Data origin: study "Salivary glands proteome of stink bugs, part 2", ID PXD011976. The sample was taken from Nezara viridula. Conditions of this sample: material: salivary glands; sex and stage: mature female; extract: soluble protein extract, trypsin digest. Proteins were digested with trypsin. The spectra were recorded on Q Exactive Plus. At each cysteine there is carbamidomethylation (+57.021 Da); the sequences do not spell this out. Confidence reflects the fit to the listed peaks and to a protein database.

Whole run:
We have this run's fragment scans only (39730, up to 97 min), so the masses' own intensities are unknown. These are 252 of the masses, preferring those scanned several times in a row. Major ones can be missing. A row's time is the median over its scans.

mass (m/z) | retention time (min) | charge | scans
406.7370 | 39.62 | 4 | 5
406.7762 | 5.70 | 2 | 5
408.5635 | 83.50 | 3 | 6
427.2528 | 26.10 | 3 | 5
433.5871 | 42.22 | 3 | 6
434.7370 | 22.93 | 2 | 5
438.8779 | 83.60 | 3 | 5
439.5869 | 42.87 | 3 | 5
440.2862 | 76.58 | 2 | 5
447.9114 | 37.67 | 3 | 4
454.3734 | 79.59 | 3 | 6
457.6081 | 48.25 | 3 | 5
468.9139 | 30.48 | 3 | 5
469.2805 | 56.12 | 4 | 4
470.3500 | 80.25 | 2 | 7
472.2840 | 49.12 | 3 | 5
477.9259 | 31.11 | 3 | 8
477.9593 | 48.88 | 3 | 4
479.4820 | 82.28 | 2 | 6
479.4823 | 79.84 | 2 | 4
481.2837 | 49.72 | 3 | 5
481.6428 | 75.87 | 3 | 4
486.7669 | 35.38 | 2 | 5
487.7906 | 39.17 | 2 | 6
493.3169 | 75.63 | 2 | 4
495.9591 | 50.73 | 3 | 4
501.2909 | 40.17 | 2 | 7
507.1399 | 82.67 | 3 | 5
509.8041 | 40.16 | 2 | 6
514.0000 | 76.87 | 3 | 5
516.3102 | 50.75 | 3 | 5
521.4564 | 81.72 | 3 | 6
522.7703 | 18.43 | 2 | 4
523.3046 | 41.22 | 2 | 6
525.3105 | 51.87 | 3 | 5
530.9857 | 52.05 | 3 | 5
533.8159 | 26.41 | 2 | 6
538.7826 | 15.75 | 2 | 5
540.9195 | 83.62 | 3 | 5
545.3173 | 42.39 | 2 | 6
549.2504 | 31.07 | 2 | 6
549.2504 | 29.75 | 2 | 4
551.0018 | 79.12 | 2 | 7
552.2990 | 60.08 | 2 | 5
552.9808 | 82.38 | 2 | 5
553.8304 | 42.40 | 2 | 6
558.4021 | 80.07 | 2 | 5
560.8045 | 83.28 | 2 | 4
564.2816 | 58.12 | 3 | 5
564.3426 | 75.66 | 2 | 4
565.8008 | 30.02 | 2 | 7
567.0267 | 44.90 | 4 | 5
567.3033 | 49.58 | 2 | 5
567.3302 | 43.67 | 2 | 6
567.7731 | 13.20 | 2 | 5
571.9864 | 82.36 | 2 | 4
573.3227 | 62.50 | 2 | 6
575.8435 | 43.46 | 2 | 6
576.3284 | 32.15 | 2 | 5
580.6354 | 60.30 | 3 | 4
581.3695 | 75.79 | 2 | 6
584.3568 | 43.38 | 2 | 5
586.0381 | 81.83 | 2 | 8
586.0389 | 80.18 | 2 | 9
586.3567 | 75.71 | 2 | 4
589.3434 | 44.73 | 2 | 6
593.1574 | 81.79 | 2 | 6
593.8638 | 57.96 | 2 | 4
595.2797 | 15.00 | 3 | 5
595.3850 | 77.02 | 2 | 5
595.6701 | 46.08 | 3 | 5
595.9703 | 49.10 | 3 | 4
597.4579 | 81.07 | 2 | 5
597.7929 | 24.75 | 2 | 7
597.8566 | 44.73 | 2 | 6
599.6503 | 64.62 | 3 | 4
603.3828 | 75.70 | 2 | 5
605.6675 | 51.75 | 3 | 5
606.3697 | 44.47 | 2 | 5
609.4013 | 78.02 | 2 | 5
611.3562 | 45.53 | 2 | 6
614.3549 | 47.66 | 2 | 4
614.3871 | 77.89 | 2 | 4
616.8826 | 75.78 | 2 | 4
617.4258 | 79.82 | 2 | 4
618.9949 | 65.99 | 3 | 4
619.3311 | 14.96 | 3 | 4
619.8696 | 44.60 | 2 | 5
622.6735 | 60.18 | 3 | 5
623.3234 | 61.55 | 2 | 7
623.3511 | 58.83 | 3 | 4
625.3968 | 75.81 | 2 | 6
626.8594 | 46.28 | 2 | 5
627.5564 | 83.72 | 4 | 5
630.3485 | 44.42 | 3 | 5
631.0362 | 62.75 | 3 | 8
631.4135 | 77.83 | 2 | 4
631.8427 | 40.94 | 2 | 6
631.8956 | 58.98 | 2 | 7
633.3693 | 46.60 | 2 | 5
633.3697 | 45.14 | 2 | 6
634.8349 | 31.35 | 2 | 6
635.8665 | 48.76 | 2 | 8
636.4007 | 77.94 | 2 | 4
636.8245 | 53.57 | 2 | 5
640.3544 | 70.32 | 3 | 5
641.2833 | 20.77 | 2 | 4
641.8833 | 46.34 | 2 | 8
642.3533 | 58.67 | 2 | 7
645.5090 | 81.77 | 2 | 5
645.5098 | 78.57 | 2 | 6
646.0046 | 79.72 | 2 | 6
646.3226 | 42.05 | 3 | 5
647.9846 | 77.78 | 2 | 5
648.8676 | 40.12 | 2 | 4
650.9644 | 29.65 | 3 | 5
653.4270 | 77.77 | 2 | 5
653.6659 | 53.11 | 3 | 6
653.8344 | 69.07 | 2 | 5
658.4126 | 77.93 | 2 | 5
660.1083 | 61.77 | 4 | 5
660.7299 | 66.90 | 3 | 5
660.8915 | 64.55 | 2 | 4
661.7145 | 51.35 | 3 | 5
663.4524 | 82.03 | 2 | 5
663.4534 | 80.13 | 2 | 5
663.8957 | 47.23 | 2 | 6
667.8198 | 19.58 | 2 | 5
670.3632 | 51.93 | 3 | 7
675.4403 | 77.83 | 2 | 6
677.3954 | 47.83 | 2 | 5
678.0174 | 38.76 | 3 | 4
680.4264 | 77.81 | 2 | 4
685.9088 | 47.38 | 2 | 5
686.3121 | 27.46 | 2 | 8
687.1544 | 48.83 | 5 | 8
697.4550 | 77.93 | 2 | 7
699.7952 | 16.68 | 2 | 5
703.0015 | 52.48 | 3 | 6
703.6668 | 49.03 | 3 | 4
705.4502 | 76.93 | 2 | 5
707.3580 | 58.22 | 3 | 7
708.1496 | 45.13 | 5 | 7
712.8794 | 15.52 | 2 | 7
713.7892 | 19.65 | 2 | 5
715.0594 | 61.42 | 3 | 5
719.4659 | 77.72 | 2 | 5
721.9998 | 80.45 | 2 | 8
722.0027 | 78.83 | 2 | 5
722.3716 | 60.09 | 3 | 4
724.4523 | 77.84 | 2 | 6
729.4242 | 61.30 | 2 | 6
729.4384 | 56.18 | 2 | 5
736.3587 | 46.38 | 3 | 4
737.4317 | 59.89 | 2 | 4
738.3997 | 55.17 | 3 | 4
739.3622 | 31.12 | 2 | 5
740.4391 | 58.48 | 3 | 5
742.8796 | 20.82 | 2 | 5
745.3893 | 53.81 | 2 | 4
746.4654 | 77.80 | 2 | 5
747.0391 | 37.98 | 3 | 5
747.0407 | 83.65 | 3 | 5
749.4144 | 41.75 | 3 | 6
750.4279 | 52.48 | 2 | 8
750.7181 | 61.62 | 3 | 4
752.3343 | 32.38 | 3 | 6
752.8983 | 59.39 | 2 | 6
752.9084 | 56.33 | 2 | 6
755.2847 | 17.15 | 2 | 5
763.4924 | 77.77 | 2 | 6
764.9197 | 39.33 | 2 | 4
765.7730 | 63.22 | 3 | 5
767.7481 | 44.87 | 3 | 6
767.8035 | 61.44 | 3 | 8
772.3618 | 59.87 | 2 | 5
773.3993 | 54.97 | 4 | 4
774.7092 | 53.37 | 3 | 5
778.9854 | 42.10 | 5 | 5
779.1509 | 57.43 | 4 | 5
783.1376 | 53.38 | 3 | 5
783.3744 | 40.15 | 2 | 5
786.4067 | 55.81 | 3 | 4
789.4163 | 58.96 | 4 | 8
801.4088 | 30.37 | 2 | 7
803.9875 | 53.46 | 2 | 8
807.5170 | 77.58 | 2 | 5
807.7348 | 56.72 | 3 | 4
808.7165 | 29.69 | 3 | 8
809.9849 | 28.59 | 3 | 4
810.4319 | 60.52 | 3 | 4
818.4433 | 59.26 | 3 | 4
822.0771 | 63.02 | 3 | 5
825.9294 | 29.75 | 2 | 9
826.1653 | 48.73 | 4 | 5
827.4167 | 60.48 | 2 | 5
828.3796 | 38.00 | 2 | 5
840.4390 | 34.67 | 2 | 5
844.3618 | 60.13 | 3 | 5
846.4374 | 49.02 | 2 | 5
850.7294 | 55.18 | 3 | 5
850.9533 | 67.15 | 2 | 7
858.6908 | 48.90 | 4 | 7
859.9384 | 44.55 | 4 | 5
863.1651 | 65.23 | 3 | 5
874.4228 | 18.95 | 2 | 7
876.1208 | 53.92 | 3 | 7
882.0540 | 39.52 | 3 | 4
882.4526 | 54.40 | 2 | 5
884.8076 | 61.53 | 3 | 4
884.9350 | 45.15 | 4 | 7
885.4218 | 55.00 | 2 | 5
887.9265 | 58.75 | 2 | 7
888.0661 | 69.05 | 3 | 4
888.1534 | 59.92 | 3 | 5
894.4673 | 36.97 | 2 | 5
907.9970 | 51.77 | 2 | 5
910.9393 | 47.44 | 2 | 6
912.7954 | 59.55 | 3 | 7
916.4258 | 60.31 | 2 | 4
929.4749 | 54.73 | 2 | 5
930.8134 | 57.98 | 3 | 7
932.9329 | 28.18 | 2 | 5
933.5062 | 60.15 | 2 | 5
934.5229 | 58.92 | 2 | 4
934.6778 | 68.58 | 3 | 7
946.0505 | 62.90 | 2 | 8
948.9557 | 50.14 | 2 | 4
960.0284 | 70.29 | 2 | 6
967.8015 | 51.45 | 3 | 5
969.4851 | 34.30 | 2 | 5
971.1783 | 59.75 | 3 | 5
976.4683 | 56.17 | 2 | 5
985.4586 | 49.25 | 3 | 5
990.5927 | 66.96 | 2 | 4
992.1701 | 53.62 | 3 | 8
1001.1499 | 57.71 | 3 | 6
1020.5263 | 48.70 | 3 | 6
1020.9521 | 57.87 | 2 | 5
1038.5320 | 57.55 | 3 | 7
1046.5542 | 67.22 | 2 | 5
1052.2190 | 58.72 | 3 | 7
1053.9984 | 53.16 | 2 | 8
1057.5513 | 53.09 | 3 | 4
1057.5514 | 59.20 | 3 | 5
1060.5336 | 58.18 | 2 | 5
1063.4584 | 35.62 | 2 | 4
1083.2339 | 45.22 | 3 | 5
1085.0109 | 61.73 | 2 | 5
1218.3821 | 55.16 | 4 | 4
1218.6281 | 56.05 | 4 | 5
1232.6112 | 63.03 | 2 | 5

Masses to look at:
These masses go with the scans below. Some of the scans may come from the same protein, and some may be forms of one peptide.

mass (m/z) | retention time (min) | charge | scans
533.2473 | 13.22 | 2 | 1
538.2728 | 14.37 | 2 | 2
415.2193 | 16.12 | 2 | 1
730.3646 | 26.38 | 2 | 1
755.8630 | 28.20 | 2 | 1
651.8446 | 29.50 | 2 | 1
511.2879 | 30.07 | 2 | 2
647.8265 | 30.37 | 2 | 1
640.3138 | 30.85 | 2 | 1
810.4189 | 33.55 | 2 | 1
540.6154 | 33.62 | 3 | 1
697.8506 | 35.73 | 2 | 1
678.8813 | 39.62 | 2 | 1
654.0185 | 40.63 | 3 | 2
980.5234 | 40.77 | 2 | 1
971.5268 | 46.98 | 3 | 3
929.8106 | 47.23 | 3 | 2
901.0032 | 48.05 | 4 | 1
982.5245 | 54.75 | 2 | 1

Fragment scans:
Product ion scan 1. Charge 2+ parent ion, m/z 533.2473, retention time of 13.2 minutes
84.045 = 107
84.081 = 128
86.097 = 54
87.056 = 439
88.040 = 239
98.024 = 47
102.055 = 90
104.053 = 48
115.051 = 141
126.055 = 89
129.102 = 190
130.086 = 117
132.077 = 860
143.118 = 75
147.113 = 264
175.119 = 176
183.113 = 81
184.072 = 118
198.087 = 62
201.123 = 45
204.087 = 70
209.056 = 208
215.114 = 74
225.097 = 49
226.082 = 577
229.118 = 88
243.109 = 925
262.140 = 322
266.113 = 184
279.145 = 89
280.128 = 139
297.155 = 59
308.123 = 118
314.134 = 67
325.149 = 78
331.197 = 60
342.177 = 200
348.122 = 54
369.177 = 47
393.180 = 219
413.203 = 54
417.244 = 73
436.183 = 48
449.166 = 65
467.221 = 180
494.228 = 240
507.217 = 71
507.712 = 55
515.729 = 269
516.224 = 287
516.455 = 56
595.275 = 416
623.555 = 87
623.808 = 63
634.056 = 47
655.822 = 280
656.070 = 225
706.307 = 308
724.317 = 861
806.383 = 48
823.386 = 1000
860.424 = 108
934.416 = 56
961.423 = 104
Labelled peaks:
84.045,imm E-H2O
84.081,imm K-NH3
87.056,a1
88.040,imm D
102.055,imm E
104.053,imm M
129.102,y1-H2O
130.086,y1-NH3
147.113,y1
201.123,int(VE-CO)
215.114,a2
225.097,b2-H2O
226.082,b2-NH3
229.118,int(VE)
243.109,b2
262.140,y2
325.149,b3-NH3
342.177,b3
348.122,int(TMD)
393.180,y3
467.221,y8-H2O²⁺
494.228,y4
595.275,y5
706.307,y6-H2O
724.317,y6
823.386,y7
934.416,y8-NH3
Peptide call: NQVETTMDK
Confidence in the match: 99%
Protein: Transaldolase (NEZAVI_LOCUS4830, A0A9P0H0C2)

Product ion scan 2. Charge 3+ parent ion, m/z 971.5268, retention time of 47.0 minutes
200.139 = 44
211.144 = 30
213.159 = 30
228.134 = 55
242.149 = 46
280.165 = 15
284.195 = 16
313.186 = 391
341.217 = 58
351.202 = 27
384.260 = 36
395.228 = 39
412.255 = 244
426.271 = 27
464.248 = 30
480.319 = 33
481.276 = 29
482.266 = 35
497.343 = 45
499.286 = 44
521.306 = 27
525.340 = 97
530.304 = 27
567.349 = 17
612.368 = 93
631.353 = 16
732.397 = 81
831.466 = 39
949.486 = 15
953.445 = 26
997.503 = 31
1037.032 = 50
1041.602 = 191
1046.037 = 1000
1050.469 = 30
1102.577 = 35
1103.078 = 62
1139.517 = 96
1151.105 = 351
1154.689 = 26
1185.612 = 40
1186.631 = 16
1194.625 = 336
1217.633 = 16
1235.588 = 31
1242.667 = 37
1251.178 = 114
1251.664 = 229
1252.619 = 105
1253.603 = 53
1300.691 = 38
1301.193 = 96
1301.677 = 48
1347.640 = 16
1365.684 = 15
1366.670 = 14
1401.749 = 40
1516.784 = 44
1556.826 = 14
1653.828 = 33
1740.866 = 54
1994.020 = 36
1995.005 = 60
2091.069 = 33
Labelled peaks:
200.139,int(QV-CO)
211.144,int(PL)
213.159,int(VL)
228.134,int(QV)
242.149,int(LQ)
313.186,b3
341.217,int(LQV)
351.202,int(PPGV)
384.260,a4
395.228,b4-NH3
412.255,b4
497.343,a5
521.306,y10²⁺
525.340,b5
530.304,y5
612.368,b6
631.353,y6
732.397,y7
831.466,y8
997.503,y19²⁺
1037.032,y20-H2O²⁺
1041.602,y10
1046.037,y20²⁺
1102.577,y21²⁺
1103.078,y21²⁺ M+1
1151.105,y22²⁺
1154.689,y11
1185.612,y23-H2O²⁺
1194.625,y23²⁺
1300.691,y25²⁺
1301.193,y25²⁺ M+1
1401.749,y13
1516.784,y14
1653.828,y15
1740.866,y16
1994.020,y19
2091.069,y20
Peptide call: ALQVLSPLPPGVSHDCSLPLVTTGAVQR
Confidence in the match: 99%
Protein: AP complex subunit beta (NEZAVI_LOCUS11717, A0A9P0MS76)

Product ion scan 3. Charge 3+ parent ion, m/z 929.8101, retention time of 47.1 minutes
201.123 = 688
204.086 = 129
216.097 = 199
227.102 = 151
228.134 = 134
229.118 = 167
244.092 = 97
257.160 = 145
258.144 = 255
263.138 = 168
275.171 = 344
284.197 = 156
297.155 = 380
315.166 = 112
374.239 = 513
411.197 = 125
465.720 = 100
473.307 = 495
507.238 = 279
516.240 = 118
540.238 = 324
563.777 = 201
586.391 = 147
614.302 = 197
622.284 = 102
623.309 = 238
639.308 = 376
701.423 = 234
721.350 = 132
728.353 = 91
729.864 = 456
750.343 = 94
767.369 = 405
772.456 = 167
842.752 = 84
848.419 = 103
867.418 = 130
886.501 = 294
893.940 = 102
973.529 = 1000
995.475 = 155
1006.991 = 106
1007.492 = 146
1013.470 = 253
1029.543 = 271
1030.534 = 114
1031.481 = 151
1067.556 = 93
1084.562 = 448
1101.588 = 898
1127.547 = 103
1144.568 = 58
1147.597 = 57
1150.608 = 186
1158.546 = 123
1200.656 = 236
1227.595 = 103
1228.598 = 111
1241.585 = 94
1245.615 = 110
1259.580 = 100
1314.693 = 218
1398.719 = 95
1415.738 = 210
Labelled peaks:
201.123,a2
216.097,int(TN)
228.134,int(VQ)
229.118,b2
244.092,int(NE)
257.160,y2-H2O
258.144,y2-NH3
275.171,y2
297.155,int(PAQ)
315.166,int(TNV)
374.239,y3
411.197,int(PAQN)
473.307,y4
540.238,int(PAQNE)
586.391,y5
622.284,b6-NH3
639.308,b6
701.423,y6
750.343,b7-H2O
772.456,y7
867.418,b8
886.501,y8
973.529,y9
995.475,b9
1084.562,y10-NH3
1101.588,y10
1158.546,b10
1200.656,y11
1241.585,b11-H2O
1259.580,b11
1314.693,y12
1398.719,y13-NH3
1415.738,y13
Peptide call: DIPAQNEVQYTLTNVQSNADIVVQK
Confidence in the match: 99%
Protein: AP complex subunit beta (NEZAVI_LOCUS11717, A0A9P0MS76)

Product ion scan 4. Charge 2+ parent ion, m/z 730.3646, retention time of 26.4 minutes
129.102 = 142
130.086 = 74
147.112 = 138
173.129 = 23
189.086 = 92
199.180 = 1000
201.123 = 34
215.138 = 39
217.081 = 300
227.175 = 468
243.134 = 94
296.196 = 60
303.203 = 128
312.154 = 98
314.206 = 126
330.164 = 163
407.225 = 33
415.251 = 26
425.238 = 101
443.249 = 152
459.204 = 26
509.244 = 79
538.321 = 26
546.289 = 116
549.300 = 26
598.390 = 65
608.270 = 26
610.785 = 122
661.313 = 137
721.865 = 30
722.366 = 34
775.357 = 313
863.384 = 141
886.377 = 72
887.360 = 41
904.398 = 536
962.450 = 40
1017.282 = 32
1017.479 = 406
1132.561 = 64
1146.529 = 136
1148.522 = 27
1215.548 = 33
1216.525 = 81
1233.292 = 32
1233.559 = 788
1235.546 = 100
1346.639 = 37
Labelled peaks:
129.102,y1-H2O
130.086,y1-NH3
147.112,y1
173.129,int(LS-CO)
189.086,int(SE-CO)
199.180,a2
201.123,int(LS)
215.138,int(EL-CO)
217.081,int(SE)
227.175,b2
243.134,int(EL)
296.196,b3-H2O
303.203,y3
312.154,int(LSE-H2O)
314.206,b3
330.164,int(LSE)
415.251,a4
425.238,b4-H2O
443.249,b4
459.204,int(SELE)
509.244,y9²⁺
538.321,b5-H2O
546.289,y5
608.270,y11-H2O²⁺
661.313,y6
775.357,y7
904.398,y8
1017.479,y9
1146.529,y10
1215.548,y11-H2O
1216.525,y11-NH3
1233.559,y11
1346.639,y12
Peptide call: LLSELENDNEGVK
Confidence in the match: 99%
Protein: Transaldolase (NEZAVI_LOCUS4830, A0A9P0H0C2)

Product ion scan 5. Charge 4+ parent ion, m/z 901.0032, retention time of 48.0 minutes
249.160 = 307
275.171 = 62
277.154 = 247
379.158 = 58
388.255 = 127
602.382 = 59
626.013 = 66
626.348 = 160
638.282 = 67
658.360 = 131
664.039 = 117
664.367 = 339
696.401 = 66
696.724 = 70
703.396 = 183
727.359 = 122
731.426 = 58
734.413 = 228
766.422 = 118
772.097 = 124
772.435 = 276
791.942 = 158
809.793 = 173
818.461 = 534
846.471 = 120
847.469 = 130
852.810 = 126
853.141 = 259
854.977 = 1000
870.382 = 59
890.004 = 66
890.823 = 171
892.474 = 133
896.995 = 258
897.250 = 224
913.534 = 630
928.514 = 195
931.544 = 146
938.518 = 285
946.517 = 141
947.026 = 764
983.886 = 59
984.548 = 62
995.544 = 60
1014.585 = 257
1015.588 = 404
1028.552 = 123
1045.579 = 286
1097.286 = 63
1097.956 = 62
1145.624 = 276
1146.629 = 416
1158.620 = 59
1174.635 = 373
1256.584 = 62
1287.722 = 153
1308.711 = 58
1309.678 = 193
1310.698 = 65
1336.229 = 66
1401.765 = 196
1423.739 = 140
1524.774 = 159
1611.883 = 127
Labelled peaks: no ion series assigned
Peptide call: no peptide assigned

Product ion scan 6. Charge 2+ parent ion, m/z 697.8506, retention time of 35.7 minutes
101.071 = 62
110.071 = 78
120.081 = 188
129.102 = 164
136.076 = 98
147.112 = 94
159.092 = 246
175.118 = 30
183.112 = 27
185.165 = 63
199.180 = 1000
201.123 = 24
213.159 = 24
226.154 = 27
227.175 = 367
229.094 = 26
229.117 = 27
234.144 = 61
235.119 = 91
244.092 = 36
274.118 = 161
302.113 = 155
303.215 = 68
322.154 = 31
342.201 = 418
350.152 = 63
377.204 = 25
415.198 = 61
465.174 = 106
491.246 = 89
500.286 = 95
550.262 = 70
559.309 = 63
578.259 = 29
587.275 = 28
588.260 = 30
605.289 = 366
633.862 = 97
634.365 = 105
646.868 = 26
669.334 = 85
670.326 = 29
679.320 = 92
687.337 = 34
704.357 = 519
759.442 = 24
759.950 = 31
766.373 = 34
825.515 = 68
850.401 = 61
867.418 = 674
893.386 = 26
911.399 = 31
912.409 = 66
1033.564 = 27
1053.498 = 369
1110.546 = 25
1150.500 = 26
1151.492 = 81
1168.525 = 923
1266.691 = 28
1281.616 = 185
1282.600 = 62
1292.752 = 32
Labelled peaks:
129.102,y1-H2O
136.076,imm Y
147.112,y1
159.092,imm W
199.180,a2
201.123,int(LD-CO)
227.175,b2
229.094,int(NN)
229.117,int(LD)
274.118,int(DW-CO)
302.113,int(DW)
322.154,int(WY-CO)
342.201,b3
350.152,int(WY)
377.204,y3
415.198,int(LDW)
465.174,int(DWY)
491.246,y4
578.259,int(LDWY)
587.275,y5-H2O
588.260,y5-NH3
605.289,y5
687.337,y6-NH3
704.357,y6
850.401,y7-NH3
867.418,y7
1053.498,y8
1151.492,y9-NH3
1168.525,y9
1281.616,y10
Peptide call: ILDWYVNNTEK
Confidence in the match: 99%
Protein: Transaldolase (NEZAVI_LOCUS4830, A0A9P0H0C2)

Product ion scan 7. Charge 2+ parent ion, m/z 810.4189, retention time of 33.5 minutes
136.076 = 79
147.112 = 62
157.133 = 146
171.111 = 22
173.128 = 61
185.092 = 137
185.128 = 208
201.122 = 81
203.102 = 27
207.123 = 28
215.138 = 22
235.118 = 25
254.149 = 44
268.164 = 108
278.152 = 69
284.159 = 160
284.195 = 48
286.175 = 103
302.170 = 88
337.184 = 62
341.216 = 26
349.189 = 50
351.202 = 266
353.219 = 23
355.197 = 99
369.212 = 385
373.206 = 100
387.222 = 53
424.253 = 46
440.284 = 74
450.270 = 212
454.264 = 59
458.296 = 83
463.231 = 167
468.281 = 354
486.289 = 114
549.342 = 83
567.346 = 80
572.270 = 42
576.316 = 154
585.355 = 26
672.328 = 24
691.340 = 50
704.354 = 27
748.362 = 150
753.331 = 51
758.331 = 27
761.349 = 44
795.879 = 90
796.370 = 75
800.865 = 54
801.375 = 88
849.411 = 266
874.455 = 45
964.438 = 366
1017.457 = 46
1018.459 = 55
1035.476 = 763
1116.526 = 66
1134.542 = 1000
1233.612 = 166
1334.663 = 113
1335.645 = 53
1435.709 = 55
Labelled peaks:
147.112,y1
157.133,a2
171.111,int(VA)
173.128,int(TV-CO)
185.092,int(TT-H2O)
185.128,b2
201.122,int(TV)
203.102,int(TT)
215.138,int(LT)
268.164,b3-H2O
278.152,y2
284.159,int(TTV-H2O)
286.175,b3
302.170,int(TTV)
349.189,y3
369.212,b4-H2O
387.222,b4
458.296,a5
463.231,y4
468.281,b5-H2O
486.289,b5
567.346,b6-H2O
576.316,y5
585.355,b6
691.340,y6
748.362,y7
849.411,y8
964.438,y9
1017.457,y10-H2O
1018.459,y10-H2O M+1
1035.476,y10
1116.526,y11-H2O
1134.542,y11
1233.612,y12
1334.663,y13
1435.709,y14
Peptide call: ALTTVVADTGDINAMK
Confidence in the match: 99%
Protein: Transaldolase (NEZAVI_LOCUS4830, A0A9P0H0C2)

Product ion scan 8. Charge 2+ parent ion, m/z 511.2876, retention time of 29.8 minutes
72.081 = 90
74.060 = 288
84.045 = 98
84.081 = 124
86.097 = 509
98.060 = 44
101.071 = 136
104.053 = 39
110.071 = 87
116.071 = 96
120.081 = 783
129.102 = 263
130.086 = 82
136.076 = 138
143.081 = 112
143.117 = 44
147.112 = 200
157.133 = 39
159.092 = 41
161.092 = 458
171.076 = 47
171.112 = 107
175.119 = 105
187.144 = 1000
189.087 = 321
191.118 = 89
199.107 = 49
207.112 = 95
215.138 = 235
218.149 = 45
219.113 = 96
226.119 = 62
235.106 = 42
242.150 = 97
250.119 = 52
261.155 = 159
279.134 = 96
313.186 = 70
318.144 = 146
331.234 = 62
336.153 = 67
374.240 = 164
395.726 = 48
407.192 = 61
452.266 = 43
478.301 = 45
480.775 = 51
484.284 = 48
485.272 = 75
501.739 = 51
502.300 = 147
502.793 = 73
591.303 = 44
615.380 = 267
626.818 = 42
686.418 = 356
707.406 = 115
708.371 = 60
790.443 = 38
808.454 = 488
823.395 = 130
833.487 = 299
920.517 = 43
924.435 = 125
Labelled peaks:
74.060,a1
84.045,imm Q-NH3
84.081,imm K-NH3
86.097,imm L/I
101.071,imm Q
120.081,imm F
129.102,y1-H2O
130.086,y1-NH3
147.112,y1
161.092,a2
171.076,b2-H2O
189.087,b2
191.118,int(FA-CO)
207.112,int(SF-CO)
219.113,int(FA)
235.106,int(SF)
242.150,int(IQ)
261.155,y2
313.186,int(AIQ)
318.144,b3-H2O
336.153,b3
374.240,y3
407.192,b4
484.284,y4-H2O
485.272,y4-NH3
502.300,y4
615.380,y5
686.418,y6
833.487,y7
920.517,y8
Peptide call: TSFAIQLNK
Confidence in the match: 99%
Protein: AP complex subunit beta (NEZAVI_LOCUS11717, A0A9P0MS76)

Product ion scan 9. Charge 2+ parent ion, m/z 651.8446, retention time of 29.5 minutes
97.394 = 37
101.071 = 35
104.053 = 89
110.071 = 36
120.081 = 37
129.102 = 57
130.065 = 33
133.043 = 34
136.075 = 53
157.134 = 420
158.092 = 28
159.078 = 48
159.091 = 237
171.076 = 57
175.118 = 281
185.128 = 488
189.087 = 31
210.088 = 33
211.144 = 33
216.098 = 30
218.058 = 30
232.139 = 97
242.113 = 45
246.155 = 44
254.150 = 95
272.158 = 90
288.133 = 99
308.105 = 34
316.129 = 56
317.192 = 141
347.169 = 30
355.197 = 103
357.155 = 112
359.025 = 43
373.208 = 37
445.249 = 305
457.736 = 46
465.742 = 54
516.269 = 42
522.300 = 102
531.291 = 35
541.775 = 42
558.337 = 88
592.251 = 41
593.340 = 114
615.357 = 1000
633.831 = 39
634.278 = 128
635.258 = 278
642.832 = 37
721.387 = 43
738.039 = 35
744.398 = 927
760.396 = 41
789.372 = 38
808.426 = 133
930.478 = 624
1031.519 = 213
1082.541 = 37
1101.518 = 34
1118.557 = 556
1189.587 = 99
Labelled peaks:
101.071,imm Q
157.134,a2
158.092,y1-NH3
159.091,imm W
171.076,int(ST-H2O)
175.118,y1
185.128,b2
189.087,int(ST)
246.155,y2
254.150,b3-H2O
272.158,b3
288.133,int(TW)
316.129,int(WE)
317.192,y3
355.197,b4-H2O
373.208,b4
445.249,y4
465.742,y8²⁺
516.269,y9²⁺
558.337,y5
615.357,y6
642.832,precursor-H2O²⁺
744.398,y7
930.478,y8
1031.519,y9
1118.557,y10
1189.587,y11
Peptide call: LASTWEGIQAAR
Confidence in the match: 99%
Protein: Transaldolase (NEZAVI_LOCUS4830, A0A9P0H0C2)

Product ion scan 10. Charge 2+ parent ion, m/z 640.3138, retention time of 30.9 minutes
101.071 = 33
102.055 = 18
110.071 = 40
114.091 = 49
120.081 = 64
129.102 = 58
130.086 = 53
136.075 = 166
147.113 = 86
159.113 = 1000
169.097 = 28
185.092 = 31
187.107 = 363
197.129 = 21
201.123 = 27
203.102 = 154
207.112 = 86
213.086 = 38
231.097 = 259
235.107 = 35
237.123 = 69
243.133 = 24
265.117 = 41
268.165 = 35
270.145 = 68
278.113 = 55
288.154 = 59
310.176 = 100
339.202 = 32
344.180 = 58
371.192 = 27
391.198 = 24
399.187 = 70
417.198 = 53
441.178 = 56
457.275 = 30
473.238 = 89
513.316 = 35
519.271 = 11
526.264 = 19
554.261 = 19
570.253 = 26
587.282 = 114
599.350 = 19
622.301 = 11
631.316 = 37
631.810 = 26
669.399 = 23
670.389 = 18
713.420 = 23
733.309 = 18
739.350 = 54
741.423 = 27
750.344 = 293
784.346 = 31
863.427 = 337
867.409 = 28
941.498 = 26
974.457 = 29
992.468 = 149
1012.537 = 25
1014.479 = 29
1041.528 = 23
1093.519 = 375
Labelled peaks:
102.055,imm E
129.102,y1-H2O
130.086,y1-NH3
136.075,imm Y
147.113,y1
159.113,a2
169.097,b2-H2O
187.107,b2
201.123,int(VT)
203.102,int(TE-CO)
213.086,int(TE-H2O)
231.097,int(TE)
243.133,int(EI)
270.145,b3-H2O
278.113,int(YN)
288.154,b3
310.176,y2
344.180,int(TEI)
391.198,int(IYN)
399.187,b4-H2O
417.198,b4
441.178,int(YNY)
473.238,y3
554.261,int(IYNY)
570.253,y4-NH3
587.282,y4
750.344,y5
863.427,y6
974.457,y7-H2O
992.468,y7
1093.519,y8
Peptide call: SVTEIYNYYK
Confidence in the match: 99%
Protein: Transaldolase (NEZAVI_LOCUS4830, A0A9P0H0C2)

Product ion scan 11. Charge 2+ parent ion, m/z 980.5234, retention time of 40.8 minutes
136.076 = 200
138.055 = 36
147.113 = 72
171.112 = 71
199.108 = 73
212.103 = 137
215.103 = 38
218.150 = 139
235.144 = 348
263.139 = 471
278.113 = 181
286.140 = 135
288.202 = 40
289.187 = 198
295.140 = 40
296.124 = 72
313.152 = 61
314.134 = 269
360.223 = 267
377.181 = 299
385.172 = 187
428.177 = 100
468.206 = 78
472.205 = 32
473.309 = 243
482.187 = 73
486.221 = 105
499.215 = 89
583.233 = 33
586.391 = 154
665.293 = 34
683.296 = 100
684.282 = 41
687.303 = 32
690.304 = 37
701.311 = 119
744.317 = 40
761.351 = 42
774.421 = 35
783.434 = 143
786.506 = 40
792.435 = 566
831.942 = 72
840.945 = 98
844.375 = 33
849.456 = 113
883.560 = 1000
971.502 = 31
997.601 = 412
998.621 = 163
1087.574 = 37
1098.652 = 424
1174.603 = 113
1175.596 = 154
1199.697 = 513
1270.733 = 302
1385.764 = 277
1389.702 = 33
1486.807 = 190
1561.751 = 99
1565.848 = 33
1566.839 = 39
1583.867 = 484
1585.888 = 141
Labelled peaks:
136.076,imm Y
147.113,y1
171.112,int(PT-CO)
199.108,int(PT)
212.103,int(NP)
218.150,y2
235.144,a2
263.139,b2
278.113,int(YN)
289.187,y3
295.140,int(NPT-H2O)
296.124,int(PTD-H2O)
313.152,int(NPT)
314.134,int(PTD)
360.223,y4
377.181,b3
385.172,int(PTDA)
428.177,int(NPTD)
473.309,y5
486.221,int(PTDAT)
586.391,y6
690.304,b6
744.317,b7-NH3
761.351,b7
783.434,y16-H2O²⁺
786.506,y8
792.435,y16²⁺
840.945,y17-NH3²⁺
844.375,b8-H2O
849.456,y17²⁺
883.560,y9
997.601,y10
1098.652,y11
1199.697,y12
1270.733,y13
1385.764,y14
1486.807,y15
1565.848,y16-H2O
1566.839,y16-NH3
1583.867,y16
Peptide call: VYNPTDATTNPSLILAAAK
Confidence in the match: 99%
Protein: Transaldolase (NEZAVI_LOCUS4830, A0A9P0H0C2)

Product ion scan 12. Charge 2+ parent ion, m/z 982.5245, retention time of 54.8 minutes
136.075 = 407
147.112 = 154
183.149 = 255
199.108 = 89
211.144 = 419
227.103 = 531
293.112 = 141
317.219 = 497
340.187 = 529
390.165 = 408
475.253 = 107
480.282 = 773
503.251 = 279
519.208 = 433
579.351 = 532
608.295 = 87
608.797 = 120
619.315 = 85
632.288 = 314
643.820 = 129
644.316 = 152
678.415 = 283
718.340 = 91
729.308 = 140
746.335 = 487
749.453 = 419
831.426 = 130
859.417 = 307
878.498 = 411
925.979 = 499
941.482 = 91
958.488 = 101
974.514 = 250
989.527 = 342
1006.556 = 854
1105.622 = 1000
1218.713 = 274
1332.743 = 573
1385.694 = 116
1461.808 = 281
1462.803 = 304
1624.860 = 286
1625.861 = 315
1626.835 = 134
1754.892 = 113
Labelled peaks:
136.075,imm Y
147.112,y1
183.149,a2
199.108,int(PE-CO)
211.144,b2
227.103,int(PE)
293.112,int(EY)
317.219,y3
340.187,b3
390.165,int(PEY)
475.253,a4
480.282,y4
503.251,b4
519.208,int(PEYE)
579.351,y5
632.288,b5
678.415,y6
718.340,a6
729.308,b6-NH3
746.335,b6
749.453,y7
831.426,a7
859.417,b7
878.498,y8
925.979,y16²⁺
958.488,b8
989.527,y9-NH3
1006.556,y9
1105.622,y10
1218.713,y11
1332.743,y12
1385.694,b12
1461.808,y13
1462.803,y13 M+1
1624.860,y14
1625.861,y14 M+1
Peptide call: LPEYENLVQEAVVYGIK
Confidence in the match: 99%
Protein: Transaldolase (NEZAVI_LOCUS4830, A0A9P0H0C2)

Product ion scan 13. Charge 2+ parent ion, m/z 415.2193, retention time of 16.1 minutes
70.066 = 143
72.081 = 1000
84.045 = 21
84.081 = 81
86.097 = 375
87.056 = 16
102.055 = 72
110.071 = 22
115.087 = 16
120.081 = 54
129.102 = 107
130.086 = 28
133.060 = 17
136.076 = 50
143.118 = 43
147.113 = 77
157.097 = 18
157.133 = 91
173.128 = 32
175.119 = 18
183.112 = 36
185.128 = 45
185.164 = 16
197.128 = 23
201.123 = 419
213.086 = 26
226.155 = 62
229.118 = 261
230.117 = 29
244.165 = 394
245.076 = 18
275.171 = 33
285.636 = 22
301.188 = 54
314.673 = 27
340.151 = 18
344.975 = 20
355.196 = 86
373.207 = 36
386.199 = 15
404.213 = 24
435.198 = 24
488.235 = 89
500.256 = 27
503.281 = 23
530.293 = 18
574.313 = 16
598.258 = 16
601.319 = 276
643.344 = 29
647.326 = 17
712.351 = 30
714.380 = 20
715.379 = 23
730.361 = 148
Labelled peaks:
70.066,imm P
72.081,imm V
84.045,imm E-H2O
84.081,imm K-NH3
86.097,imm L/I
102.055,imm E
129.102,y1-H2O
130.086,y1-NH3
147.113,y1
201.123,a2
226.155,y2-H2O
229.118,b2
244.165,y2
245.076,int(DE)
355.196,y3-H2O
373.207,y3
488.235,y4
601.319,y5
712.351,y6-H2O
730.361,y6
Peptide call: VEIDEPK
Confidence in the match: 99%
Protein: Transaldolase (NEZAVI_LOCUS4830, A0A9P0H0C2)

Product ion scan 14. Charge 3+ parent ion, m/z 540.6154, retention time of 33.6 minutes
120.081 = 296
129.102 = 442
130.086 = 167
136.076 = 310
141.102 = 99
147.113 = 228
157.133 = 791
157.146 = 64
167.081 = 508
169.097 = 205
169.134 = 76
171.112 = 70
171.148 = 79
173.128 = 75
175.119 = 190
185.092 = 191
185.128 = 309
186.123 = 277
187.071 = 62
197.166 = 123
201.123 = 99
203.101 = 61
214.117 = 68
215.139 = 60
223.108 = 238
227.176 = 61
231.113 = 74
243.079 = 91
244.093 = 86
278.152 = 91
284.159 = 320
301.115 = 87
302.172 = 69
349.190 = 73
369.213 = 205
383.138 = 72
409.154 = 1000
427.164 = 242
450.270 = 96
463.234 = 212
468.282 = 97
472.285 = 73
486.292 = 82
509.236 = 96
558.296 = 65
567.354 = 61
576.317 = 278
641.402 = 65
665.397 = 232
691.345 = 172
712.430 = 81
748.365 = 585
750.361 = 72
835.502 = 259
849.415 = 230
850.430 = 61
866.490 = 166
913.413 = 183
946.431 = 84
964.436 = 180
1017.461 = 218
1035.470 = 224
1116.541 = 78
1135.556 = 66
The same neutral mass as scan 7, at another charge and at about the same time. The peaks in common include scan 7's y3, y4, y5, y6, y7, y8, y9 and y10.
Labelled peaks:
129.102,y1-H2O
130.086,y1-NH3
147.113,y1
157.133,a2
185.128,b2
278.152,y2
284.159,int(TTV-H2O)
302.172,int(TTV)
349.190,y3
369.213,b4-H2O
463.234,y4
468.282,b5-H2O
486.292,b5
509.236,y10-H2O²⁺
567.354,b6-H2O
576.317,y5
691.345,y6
748.365,y7
849.415,y8
946.431,y9-H2O
964.436,y9
1017.461,y10-H2O
1035.470,y10
1116.541,y11-H2O
Peptide call: ALTTVVADTGDINAMK
Confidence in the match: 99%
Protein: Transaldolase (NEZAVI_LOCUS4830, A0A9P0H0C2)

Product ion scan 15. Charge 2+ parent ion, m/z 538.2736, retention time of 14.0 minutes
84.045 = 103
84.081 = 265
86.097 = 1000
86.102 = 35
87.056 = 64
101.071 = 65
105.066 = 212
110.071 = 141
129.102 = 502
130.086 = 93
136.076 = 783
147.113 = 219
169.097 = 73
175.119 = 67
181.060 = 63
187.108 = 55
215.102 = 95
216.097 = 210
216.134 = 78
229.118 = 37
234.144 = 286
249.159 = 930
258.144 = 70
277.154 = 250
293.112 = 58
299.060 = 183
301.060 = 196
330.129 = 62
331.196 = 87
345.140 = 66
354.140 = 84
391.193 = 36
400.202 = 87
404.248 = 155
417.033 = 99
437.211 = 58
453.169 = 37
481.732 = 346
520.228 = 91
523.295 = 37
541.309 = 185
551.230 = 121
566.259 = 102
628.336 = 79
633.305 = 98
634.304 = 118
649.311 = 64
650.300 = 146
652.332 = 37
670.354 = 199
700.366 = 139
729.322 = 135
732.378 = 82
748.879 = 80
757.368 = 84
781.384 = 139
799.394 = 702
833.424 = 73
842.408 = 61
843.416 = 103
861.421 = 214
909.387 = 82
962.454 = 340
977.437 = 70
Labelled peaks:
84.045,imm E-H2O
84.081,imm K-NH3
86.097,imm L/I
110.071,imm H
129.102,y1-H2O
130.086,y1-NH3
136.076,imm Y
147.113,y1
216.134,y2-H2O
234.144,y2
249.159,a2
258.144,int(GIS)
277.154,b2
293.112,int(YE)
391.193,y7-H2O²⁺
400.202,y7²⁺
404.248,y4
437.211,int(EHGI)
453.169,int(EEHG)
481.732,y8²⁺
523.295,y5-H2O
541.309,y5
652.332,y6-H2O
670.354,y6
729.322,b6
781.384,y7-H2O
799.394,y7
842.408,b7
962.454,y8
Peptide call: LYEEHGISK
Confidence in the match: 99%
Protein: Transaldolase (NEZAVI_LOCUS4830, A0A9P0H0C2)

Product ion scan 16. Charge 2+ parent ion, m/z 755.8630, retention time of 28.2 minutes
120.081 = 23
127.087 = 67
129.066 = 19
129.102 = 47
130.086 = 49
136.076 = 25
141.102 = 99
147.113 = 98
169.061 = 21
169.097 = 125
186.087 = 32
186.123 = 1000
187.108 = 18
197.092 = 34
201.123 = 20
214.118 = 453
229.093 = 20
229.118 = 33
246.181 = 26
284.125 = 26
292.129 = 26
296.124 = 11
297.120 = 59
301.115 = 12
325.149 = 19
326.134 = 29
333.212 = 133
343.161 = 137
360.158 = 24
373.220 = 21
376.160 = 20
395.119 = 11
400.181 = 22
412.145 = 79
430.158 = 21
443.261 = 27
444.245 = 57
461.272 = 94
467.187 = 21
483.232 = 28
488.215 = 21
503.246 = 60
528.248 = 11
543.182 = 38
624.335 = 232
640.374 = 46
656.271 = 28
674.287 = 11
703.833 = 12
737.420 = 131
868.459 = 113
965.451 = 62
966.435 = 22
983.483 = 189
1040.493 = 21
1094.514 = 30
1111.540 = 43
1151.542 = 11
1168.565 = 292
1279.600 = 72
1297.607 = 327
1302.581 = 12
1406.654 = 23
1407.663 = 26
Labelled peaks:
129.102,y1-H2O
130.086,y1-NH3
136.076,imm Y
147.113,y1
169.097,int(SV-H2O)
186.087,int(GQ)
186.123,a2
187.108,int(SV)
197.092,b2-NH3
201.123,int(VE-CO)
214.118,b2
229.118,int(VE)
246.181,y2
292.129,int(YQ)
301.115,int(GQD)
325.149,b3-H2O
326.134,b3-NH3
333.212,y3
343.161,b3
360.158,int(DML)
400.181,b4
430.158,int(EGQD)
443.261,y4-H2O
444.245,y4-NH3
461.272,y4
488.215,int(QDML)
624.335,y5
737.420,y6
868.459,y7
983.483,y8
1094.514,y9-NH3
1111.540,y9
1151.542,y10-NH3
1168.565,y10
1279.600,y11-H2O
1297.607,y11
Peptide call: NVEGQDMLYQSVK
Confidence in the match: 99%
Protein: AP complex subunit beta (NEZAVI_LOCUS11717, A0A9P0MS76)

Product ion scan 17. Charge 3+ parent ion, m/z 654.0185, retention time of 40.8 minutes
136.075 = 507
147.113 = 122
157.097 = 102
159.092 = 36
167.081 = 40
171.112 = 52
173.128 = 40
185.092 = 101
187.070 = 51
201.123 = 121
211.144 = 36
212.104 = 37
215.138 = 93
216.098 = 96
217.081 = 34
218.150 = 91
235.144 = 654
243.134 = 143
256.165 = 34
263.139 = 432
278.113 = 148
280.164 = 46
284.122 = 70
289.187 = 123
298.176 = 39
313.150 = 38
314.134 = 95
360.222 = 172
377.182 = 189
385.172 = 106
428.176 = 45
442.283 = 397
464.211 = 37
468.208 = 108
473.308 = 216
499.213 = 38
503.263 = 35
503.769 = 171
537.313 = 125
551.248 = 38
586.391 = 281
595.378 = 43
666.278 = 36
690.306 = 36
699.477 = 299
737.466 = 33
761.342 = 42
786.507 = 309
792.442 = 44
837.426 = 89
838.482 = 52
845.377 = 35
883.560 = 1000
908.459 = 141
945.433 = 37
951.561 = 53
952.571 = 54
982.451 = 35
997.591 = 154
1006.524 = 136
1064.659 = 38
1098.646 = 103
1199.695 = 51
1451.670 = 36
Same neutral mass as scan 11, in a different charge state and at about the same time. Shared peaks include that scan's y5, y6, y8, y9, y10, y11, y12 and y16²⁺.
Labelled peaks:
136.075,imm Y
147.113,y1
157.097,int(PS-CO)
167.081,int(PS-H2O)
185.092,int(PS)
187.070,int(DA)
201.123,y2-NH3
212.104,int(NP)
216.098,int(TN)
217.081,int(TD)
218.150,y2
235.144,a2
256.165,int(LAA)
263.139,b2
278.113,int(YN)
280.164,int(PSL-H2O)
289.187,y3
298.176,int(PSL)
313.150,int(NPT)
314.134,int(PTD)
360.222,y4
377.182,b3
385.172,int(PTDA)
428.176,int(NPTD)
442.283,y9²⁺
473.308,y5
586.391,y6
595.378,int(PSLILA)
690.306,b6
699.477,y7
761.342,b7
786.507,y8
792.442,y16²⁺
845.377,b8-NH3
883.560,y9
945.433,b9-H2O
997.591,y10
1098.646,y11
1199.695,y12
Peptide call: VYNPTDATTNPSLILAAAK
Confidence in the match: 99%
Protein: Transaldolase (NEZAVI_LOCUS4830, A0A9P0H0C2)

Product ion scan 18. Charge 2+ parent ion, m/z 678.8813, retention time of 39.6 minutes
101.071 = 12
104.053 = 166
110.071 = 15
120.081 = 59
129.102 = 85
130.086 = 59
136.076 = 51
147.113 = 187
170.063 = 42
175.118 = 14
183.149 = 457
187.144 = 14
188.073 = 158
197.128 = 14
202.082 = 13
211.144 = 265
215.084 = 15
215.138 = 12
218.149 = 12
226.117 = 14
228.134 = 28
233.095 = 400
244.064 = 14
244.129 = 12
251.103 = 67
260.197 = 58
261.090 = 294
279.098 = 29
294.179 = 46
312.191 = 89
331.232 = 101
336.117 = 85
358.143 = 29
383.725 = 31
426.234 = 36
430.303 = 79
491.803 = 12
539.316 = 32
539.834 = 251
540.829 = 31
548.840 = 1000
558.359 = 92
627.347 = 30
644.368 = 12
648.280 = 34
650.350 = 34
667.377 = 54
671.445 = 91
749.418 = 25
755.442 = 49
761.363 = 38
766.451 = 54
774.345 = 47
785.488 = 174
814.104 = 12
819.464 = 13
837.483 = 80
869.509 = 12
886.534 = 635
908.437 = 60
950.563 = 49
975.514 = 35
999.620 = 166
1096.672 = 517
Labelled peaks:
101.071,imm Q
104.053,imm M
129.102,y1-H2O
130.086,y1-NH3
147.113,y1
183.149,int(PL-CO)
187.144,int(LT-CO)
197.128,int(LT-H2O)
211.144,int(PL)
215.138,int(LT)
228.134,int(NL)
233.095,a2
260.197,y2
261.090,b2
294.179,int(PLT-H2O)
312.191,int(PLT)
331.232,y3
358.143,b3
426.234,int(PLTN)
430.303,y4
491.803,y9-NH3²⁺
539.316,int(PLTNL)
539.834,y10-H2O²⁺
548.840,y10²⁺
558.359,y5
667.377,int(PLTNLQ)
671.445,y6
785.488,y7
869.509,y8-NH3
886.534,y8
999.620,y9
1096.672,y10
Peptide call: MEPLTNLQVAIK
Confidence in the match: 99%
Protein: AP complex subunit beta (NEZAVI_LOCUS11717, A0A9P0MS76)

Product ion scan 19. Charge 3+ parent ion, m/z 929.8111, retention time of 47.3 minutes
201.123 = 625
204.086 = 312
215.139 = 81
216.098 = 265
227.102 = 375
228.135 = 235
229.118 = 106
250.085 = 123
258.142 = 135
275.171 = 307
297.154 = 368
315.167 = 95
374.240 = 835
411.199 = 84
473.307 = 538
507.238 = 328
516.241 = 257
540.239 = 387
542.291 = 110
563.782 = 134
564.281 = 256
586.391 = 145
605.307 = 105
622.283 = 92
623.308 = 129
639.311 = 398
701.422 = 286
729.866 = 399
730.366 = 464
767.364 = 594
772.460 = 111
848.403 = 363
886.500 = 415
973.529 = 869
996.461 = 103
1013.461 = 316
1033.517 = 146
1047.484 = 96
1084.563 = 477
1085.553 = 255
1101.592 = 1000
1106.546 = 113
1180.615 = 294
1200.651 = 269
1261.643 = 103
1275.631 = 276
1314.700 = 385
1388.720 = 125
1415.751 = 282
Same precursor as scan 3 and at about the same time. The peaks in common include that scan's y6, y7, y8, y9, y10, y11, y12 and y13.
Labelled peaks:
201.123,a2
215.139,int(TL)
216.098,int(TN)
228.135,int(VQ)
229.118,b2
258.142,y2-NH3
275.171,y2
297.154,int(PAQ)
315.167,int(TNV)
374.240,y3
411.199,int(PAQN)
473.307,y4
540.239,int(PAQNE)
542.291,y10-H2O²⁺
586.391,y5
622.283,b6-NH3
639.311,b6
701.422,y6
772.460,y7
886.500,y8
973.529,y9
1084.563,y10-NH3
1101.592,y10
1200.651,y11
1314.700,y12
1415.751,y13
Peptide call: DIPAQNEVQYTLTNVQSNADIVVQK
Confidence in the match: 99%
Protein: AP complex subunit beta (NEZAVI_LOCUS11717, A0A9P0MS76)

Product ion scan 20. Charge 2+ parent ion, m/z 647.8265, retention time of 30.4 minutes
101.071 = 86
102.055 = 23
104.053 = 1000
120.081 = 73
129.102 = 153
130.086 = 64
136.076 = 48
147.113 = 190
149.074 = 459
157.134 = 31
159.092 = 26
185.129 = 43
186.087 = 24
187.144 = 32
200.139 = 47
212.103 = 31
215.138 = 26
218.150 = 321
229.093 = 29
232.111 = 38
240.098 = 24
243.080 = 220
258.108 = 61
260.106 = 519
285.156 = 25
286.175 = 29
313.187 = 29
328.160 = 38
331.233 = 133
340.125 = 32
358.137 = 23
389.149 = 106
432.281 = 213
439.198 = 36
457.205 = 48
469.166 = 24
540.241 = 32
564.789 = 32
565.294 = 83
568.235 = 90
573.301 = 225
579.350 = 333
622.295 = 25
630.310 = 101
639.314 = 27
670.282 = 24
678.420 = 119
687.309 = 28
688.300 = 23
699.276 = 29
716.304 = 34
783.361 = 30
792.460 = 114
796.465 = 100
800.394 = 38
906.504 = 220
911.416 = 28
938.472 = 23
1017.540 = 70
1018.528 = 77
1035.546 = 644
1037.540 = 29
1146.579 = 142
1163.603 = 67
Labelled peaks:
101.071,imm Q
102.055,imm E
104.053,imm M
120.081,imm F
129.102,y1-H2O
130.086,y1-NH3
147.113,y1
157.134,int(IA-CO)
185.129,int(IA)
187.144,int(TI-CO)
200.139,y2-H2O
215.138,int(TI)
218.150,y2
229.093,int(NN)
232.111,a2
240.098,int(QE-H2O)
243.080,b2-NH3
258.108,int(QE)
260.106,b2
286.175,int(TIA)
328.160,int(NNV)
331.233,y3
340.125,int(ENN-H2O)
358.137,int(ENN)
389.149,b3
432.281,y4
457.205,int(ENNV)
573.301,y10-H2O²⁺
579.350,y5
639.314,precursor-NH3²⁺
678.420,y6
699.276,b6-NH3
716.304,b6
792.460,y7
906.504,y8
1017.540,y9-H2O
1018.528,y9-NH3
1035.546,y9
1146.579,y10-NH3
1163.603,y10
Peptide call: MQENNVFTIAK
Confidence in the match: 99%
Protein: AP complex subunit beta (NEZAVI_LOCUS11717, A0A9P0MS76)

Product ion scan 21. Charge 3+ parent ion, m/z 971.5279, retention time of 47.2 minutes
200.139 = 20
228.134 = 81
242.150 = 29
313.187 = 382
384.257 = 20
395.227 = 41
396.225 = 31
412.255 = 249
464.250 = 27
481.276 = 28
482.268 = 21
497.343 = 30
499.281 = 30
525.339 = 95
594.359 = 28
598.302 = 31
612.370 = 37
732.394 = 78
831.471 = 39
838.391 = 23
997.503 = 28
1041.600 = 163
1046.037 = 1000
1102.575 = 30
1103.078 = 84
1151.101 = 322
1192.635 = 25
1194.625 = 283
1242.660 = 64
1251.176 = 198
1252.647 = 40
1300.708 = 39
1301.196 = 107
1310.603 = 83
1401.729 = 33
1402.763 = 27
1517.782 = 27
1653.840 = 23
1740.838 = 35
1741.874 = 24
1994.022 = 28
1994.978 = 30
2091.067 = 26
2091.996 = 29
The same precursor as scan 2 and at about the same time. Shared peaks include scan 2's y19, y19²⁺, y20, y20²⁺, y21²⁺, y22²⁺, y23²⁺ and y25²⁺.
Labelled peaks:
200.139,int(QV-CO)
228.134,int(QV)
242.150,int(LQ)
313.187,b3
384.257,a4
395.227,b4-NH3
412.255,b4
497.343,a5
525.339,b5
594.359,b6-H2O
612.370,b6
732.394,y7
831.471,y8
997.503,y19²⁺
1041.600,y10
1046.037,y20²⁺
1102.575,y21²⁺
1151.101,y22²⁺
1194.625,y23²⁺
1242.660,y24-NH3²⁺
1251.176,y24²⁺
1300.708,y25²⁺
1401.729,y13
1653.840,y15
1740.838,y16
1741.874,b17-NH3
1994.022,y19
2091.067,y20
Peptide call: ALQVLSPLPPGVSHDCSLPLVTTGAVQR
Confidence in the match: 90%
Protein: AP complex subunit beta (NEZAVI_LOCUS11717, A0A9P0MS76)

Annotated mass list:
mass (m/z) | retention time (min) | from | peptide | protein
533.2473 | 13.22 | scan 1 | NQVETTMDK | Transaldolase (A0A9P0H0C2)
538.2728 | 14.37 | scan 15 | LYEEHGISK | Transaldolase (A0A9P0H0C2)
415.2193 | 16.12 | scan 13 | VEIDEPK | Transaldolase (A0A9P0H0C2)
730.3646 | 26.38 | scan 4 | LLSELENDNEGVK | Transaldolase (A0A9P0H0C2)
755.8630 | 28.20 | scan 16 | NVEGQDMLYQSVK | AP complex subunit beta (A0A9P0MS76)
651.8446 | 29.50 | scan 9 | LASTWEGIQAAR | Transaldolase (A0A9P0H0C2)
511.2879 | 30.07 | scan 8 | TSFAIQLNK | AP complex subunit beta (A0A9P0MS76)
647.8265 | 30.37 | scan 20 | MQENNVFTIAK | AP complex subunit beta (A0A9P0MS76)
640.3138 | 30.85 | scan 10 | SVTEIYNYYK | Transaldolase (A0A9P0H0C2)
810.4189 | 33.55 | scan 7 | ALTTVVADTGDINAMK | Transaldolase (A0A9P0H0C2)
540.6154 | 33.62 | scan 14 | ALTTVVADTGDINAMK | Transaldolase (A0A9P0H0C2)
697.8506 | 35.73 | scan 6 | ILDWYVNNTEK | Transaldolase (A0A9P0H0C2)
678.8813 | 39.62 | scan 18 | MEPLTNLQVAIK | AP complex subunit beta (A0A9P0MS76)
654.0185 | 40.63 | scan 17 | VYNPTDATTNPSLILAAAK | Transaldolase (A0A9P0H0C2)
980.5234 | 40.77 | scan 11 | VYNPTDATTNPSLILAAAK | Transaldolase (A0A9P0H0C2)
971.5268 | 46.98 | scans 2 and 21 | ALQVLSPLPPGVSHDCSLPLVTTGAVQR | AP complex subunit beta (A0A9P0MS76)
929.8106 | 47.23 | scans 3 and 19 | DIPAQNEVQYTLTNVQSNADIVVQK | AP complex subunit beta (A0A9P0MS76)
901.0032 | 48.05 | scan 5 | not assigned | -
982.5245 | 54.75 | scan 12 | LPEYENLVQEAVVYGIK | Transaldolase (A0A9P0H0C2)

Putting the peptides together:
- Scans 1, 4, 6, 7, 9, 10, 11, 12, 13, 14, 15 and 17: 10 peptides of Transaldolase (NEZAVI_LOCUS4830, A0A9P0H0C2). These scans cover residues 12-63, 72-80, 122-130, 137-148, 187-197, 210-219, 253-265 and 281-287 of its 326 residues.
- Scans 2, 3, 8, 16, 18, 19, 20 and 21: 6 peptides of AP complex subunit beta (NEZAVI_LOCUS11717, A0A9P0MS76). These scans cover residues 726-734, 744-783, 818-853 and 855-867 of its 912 residues.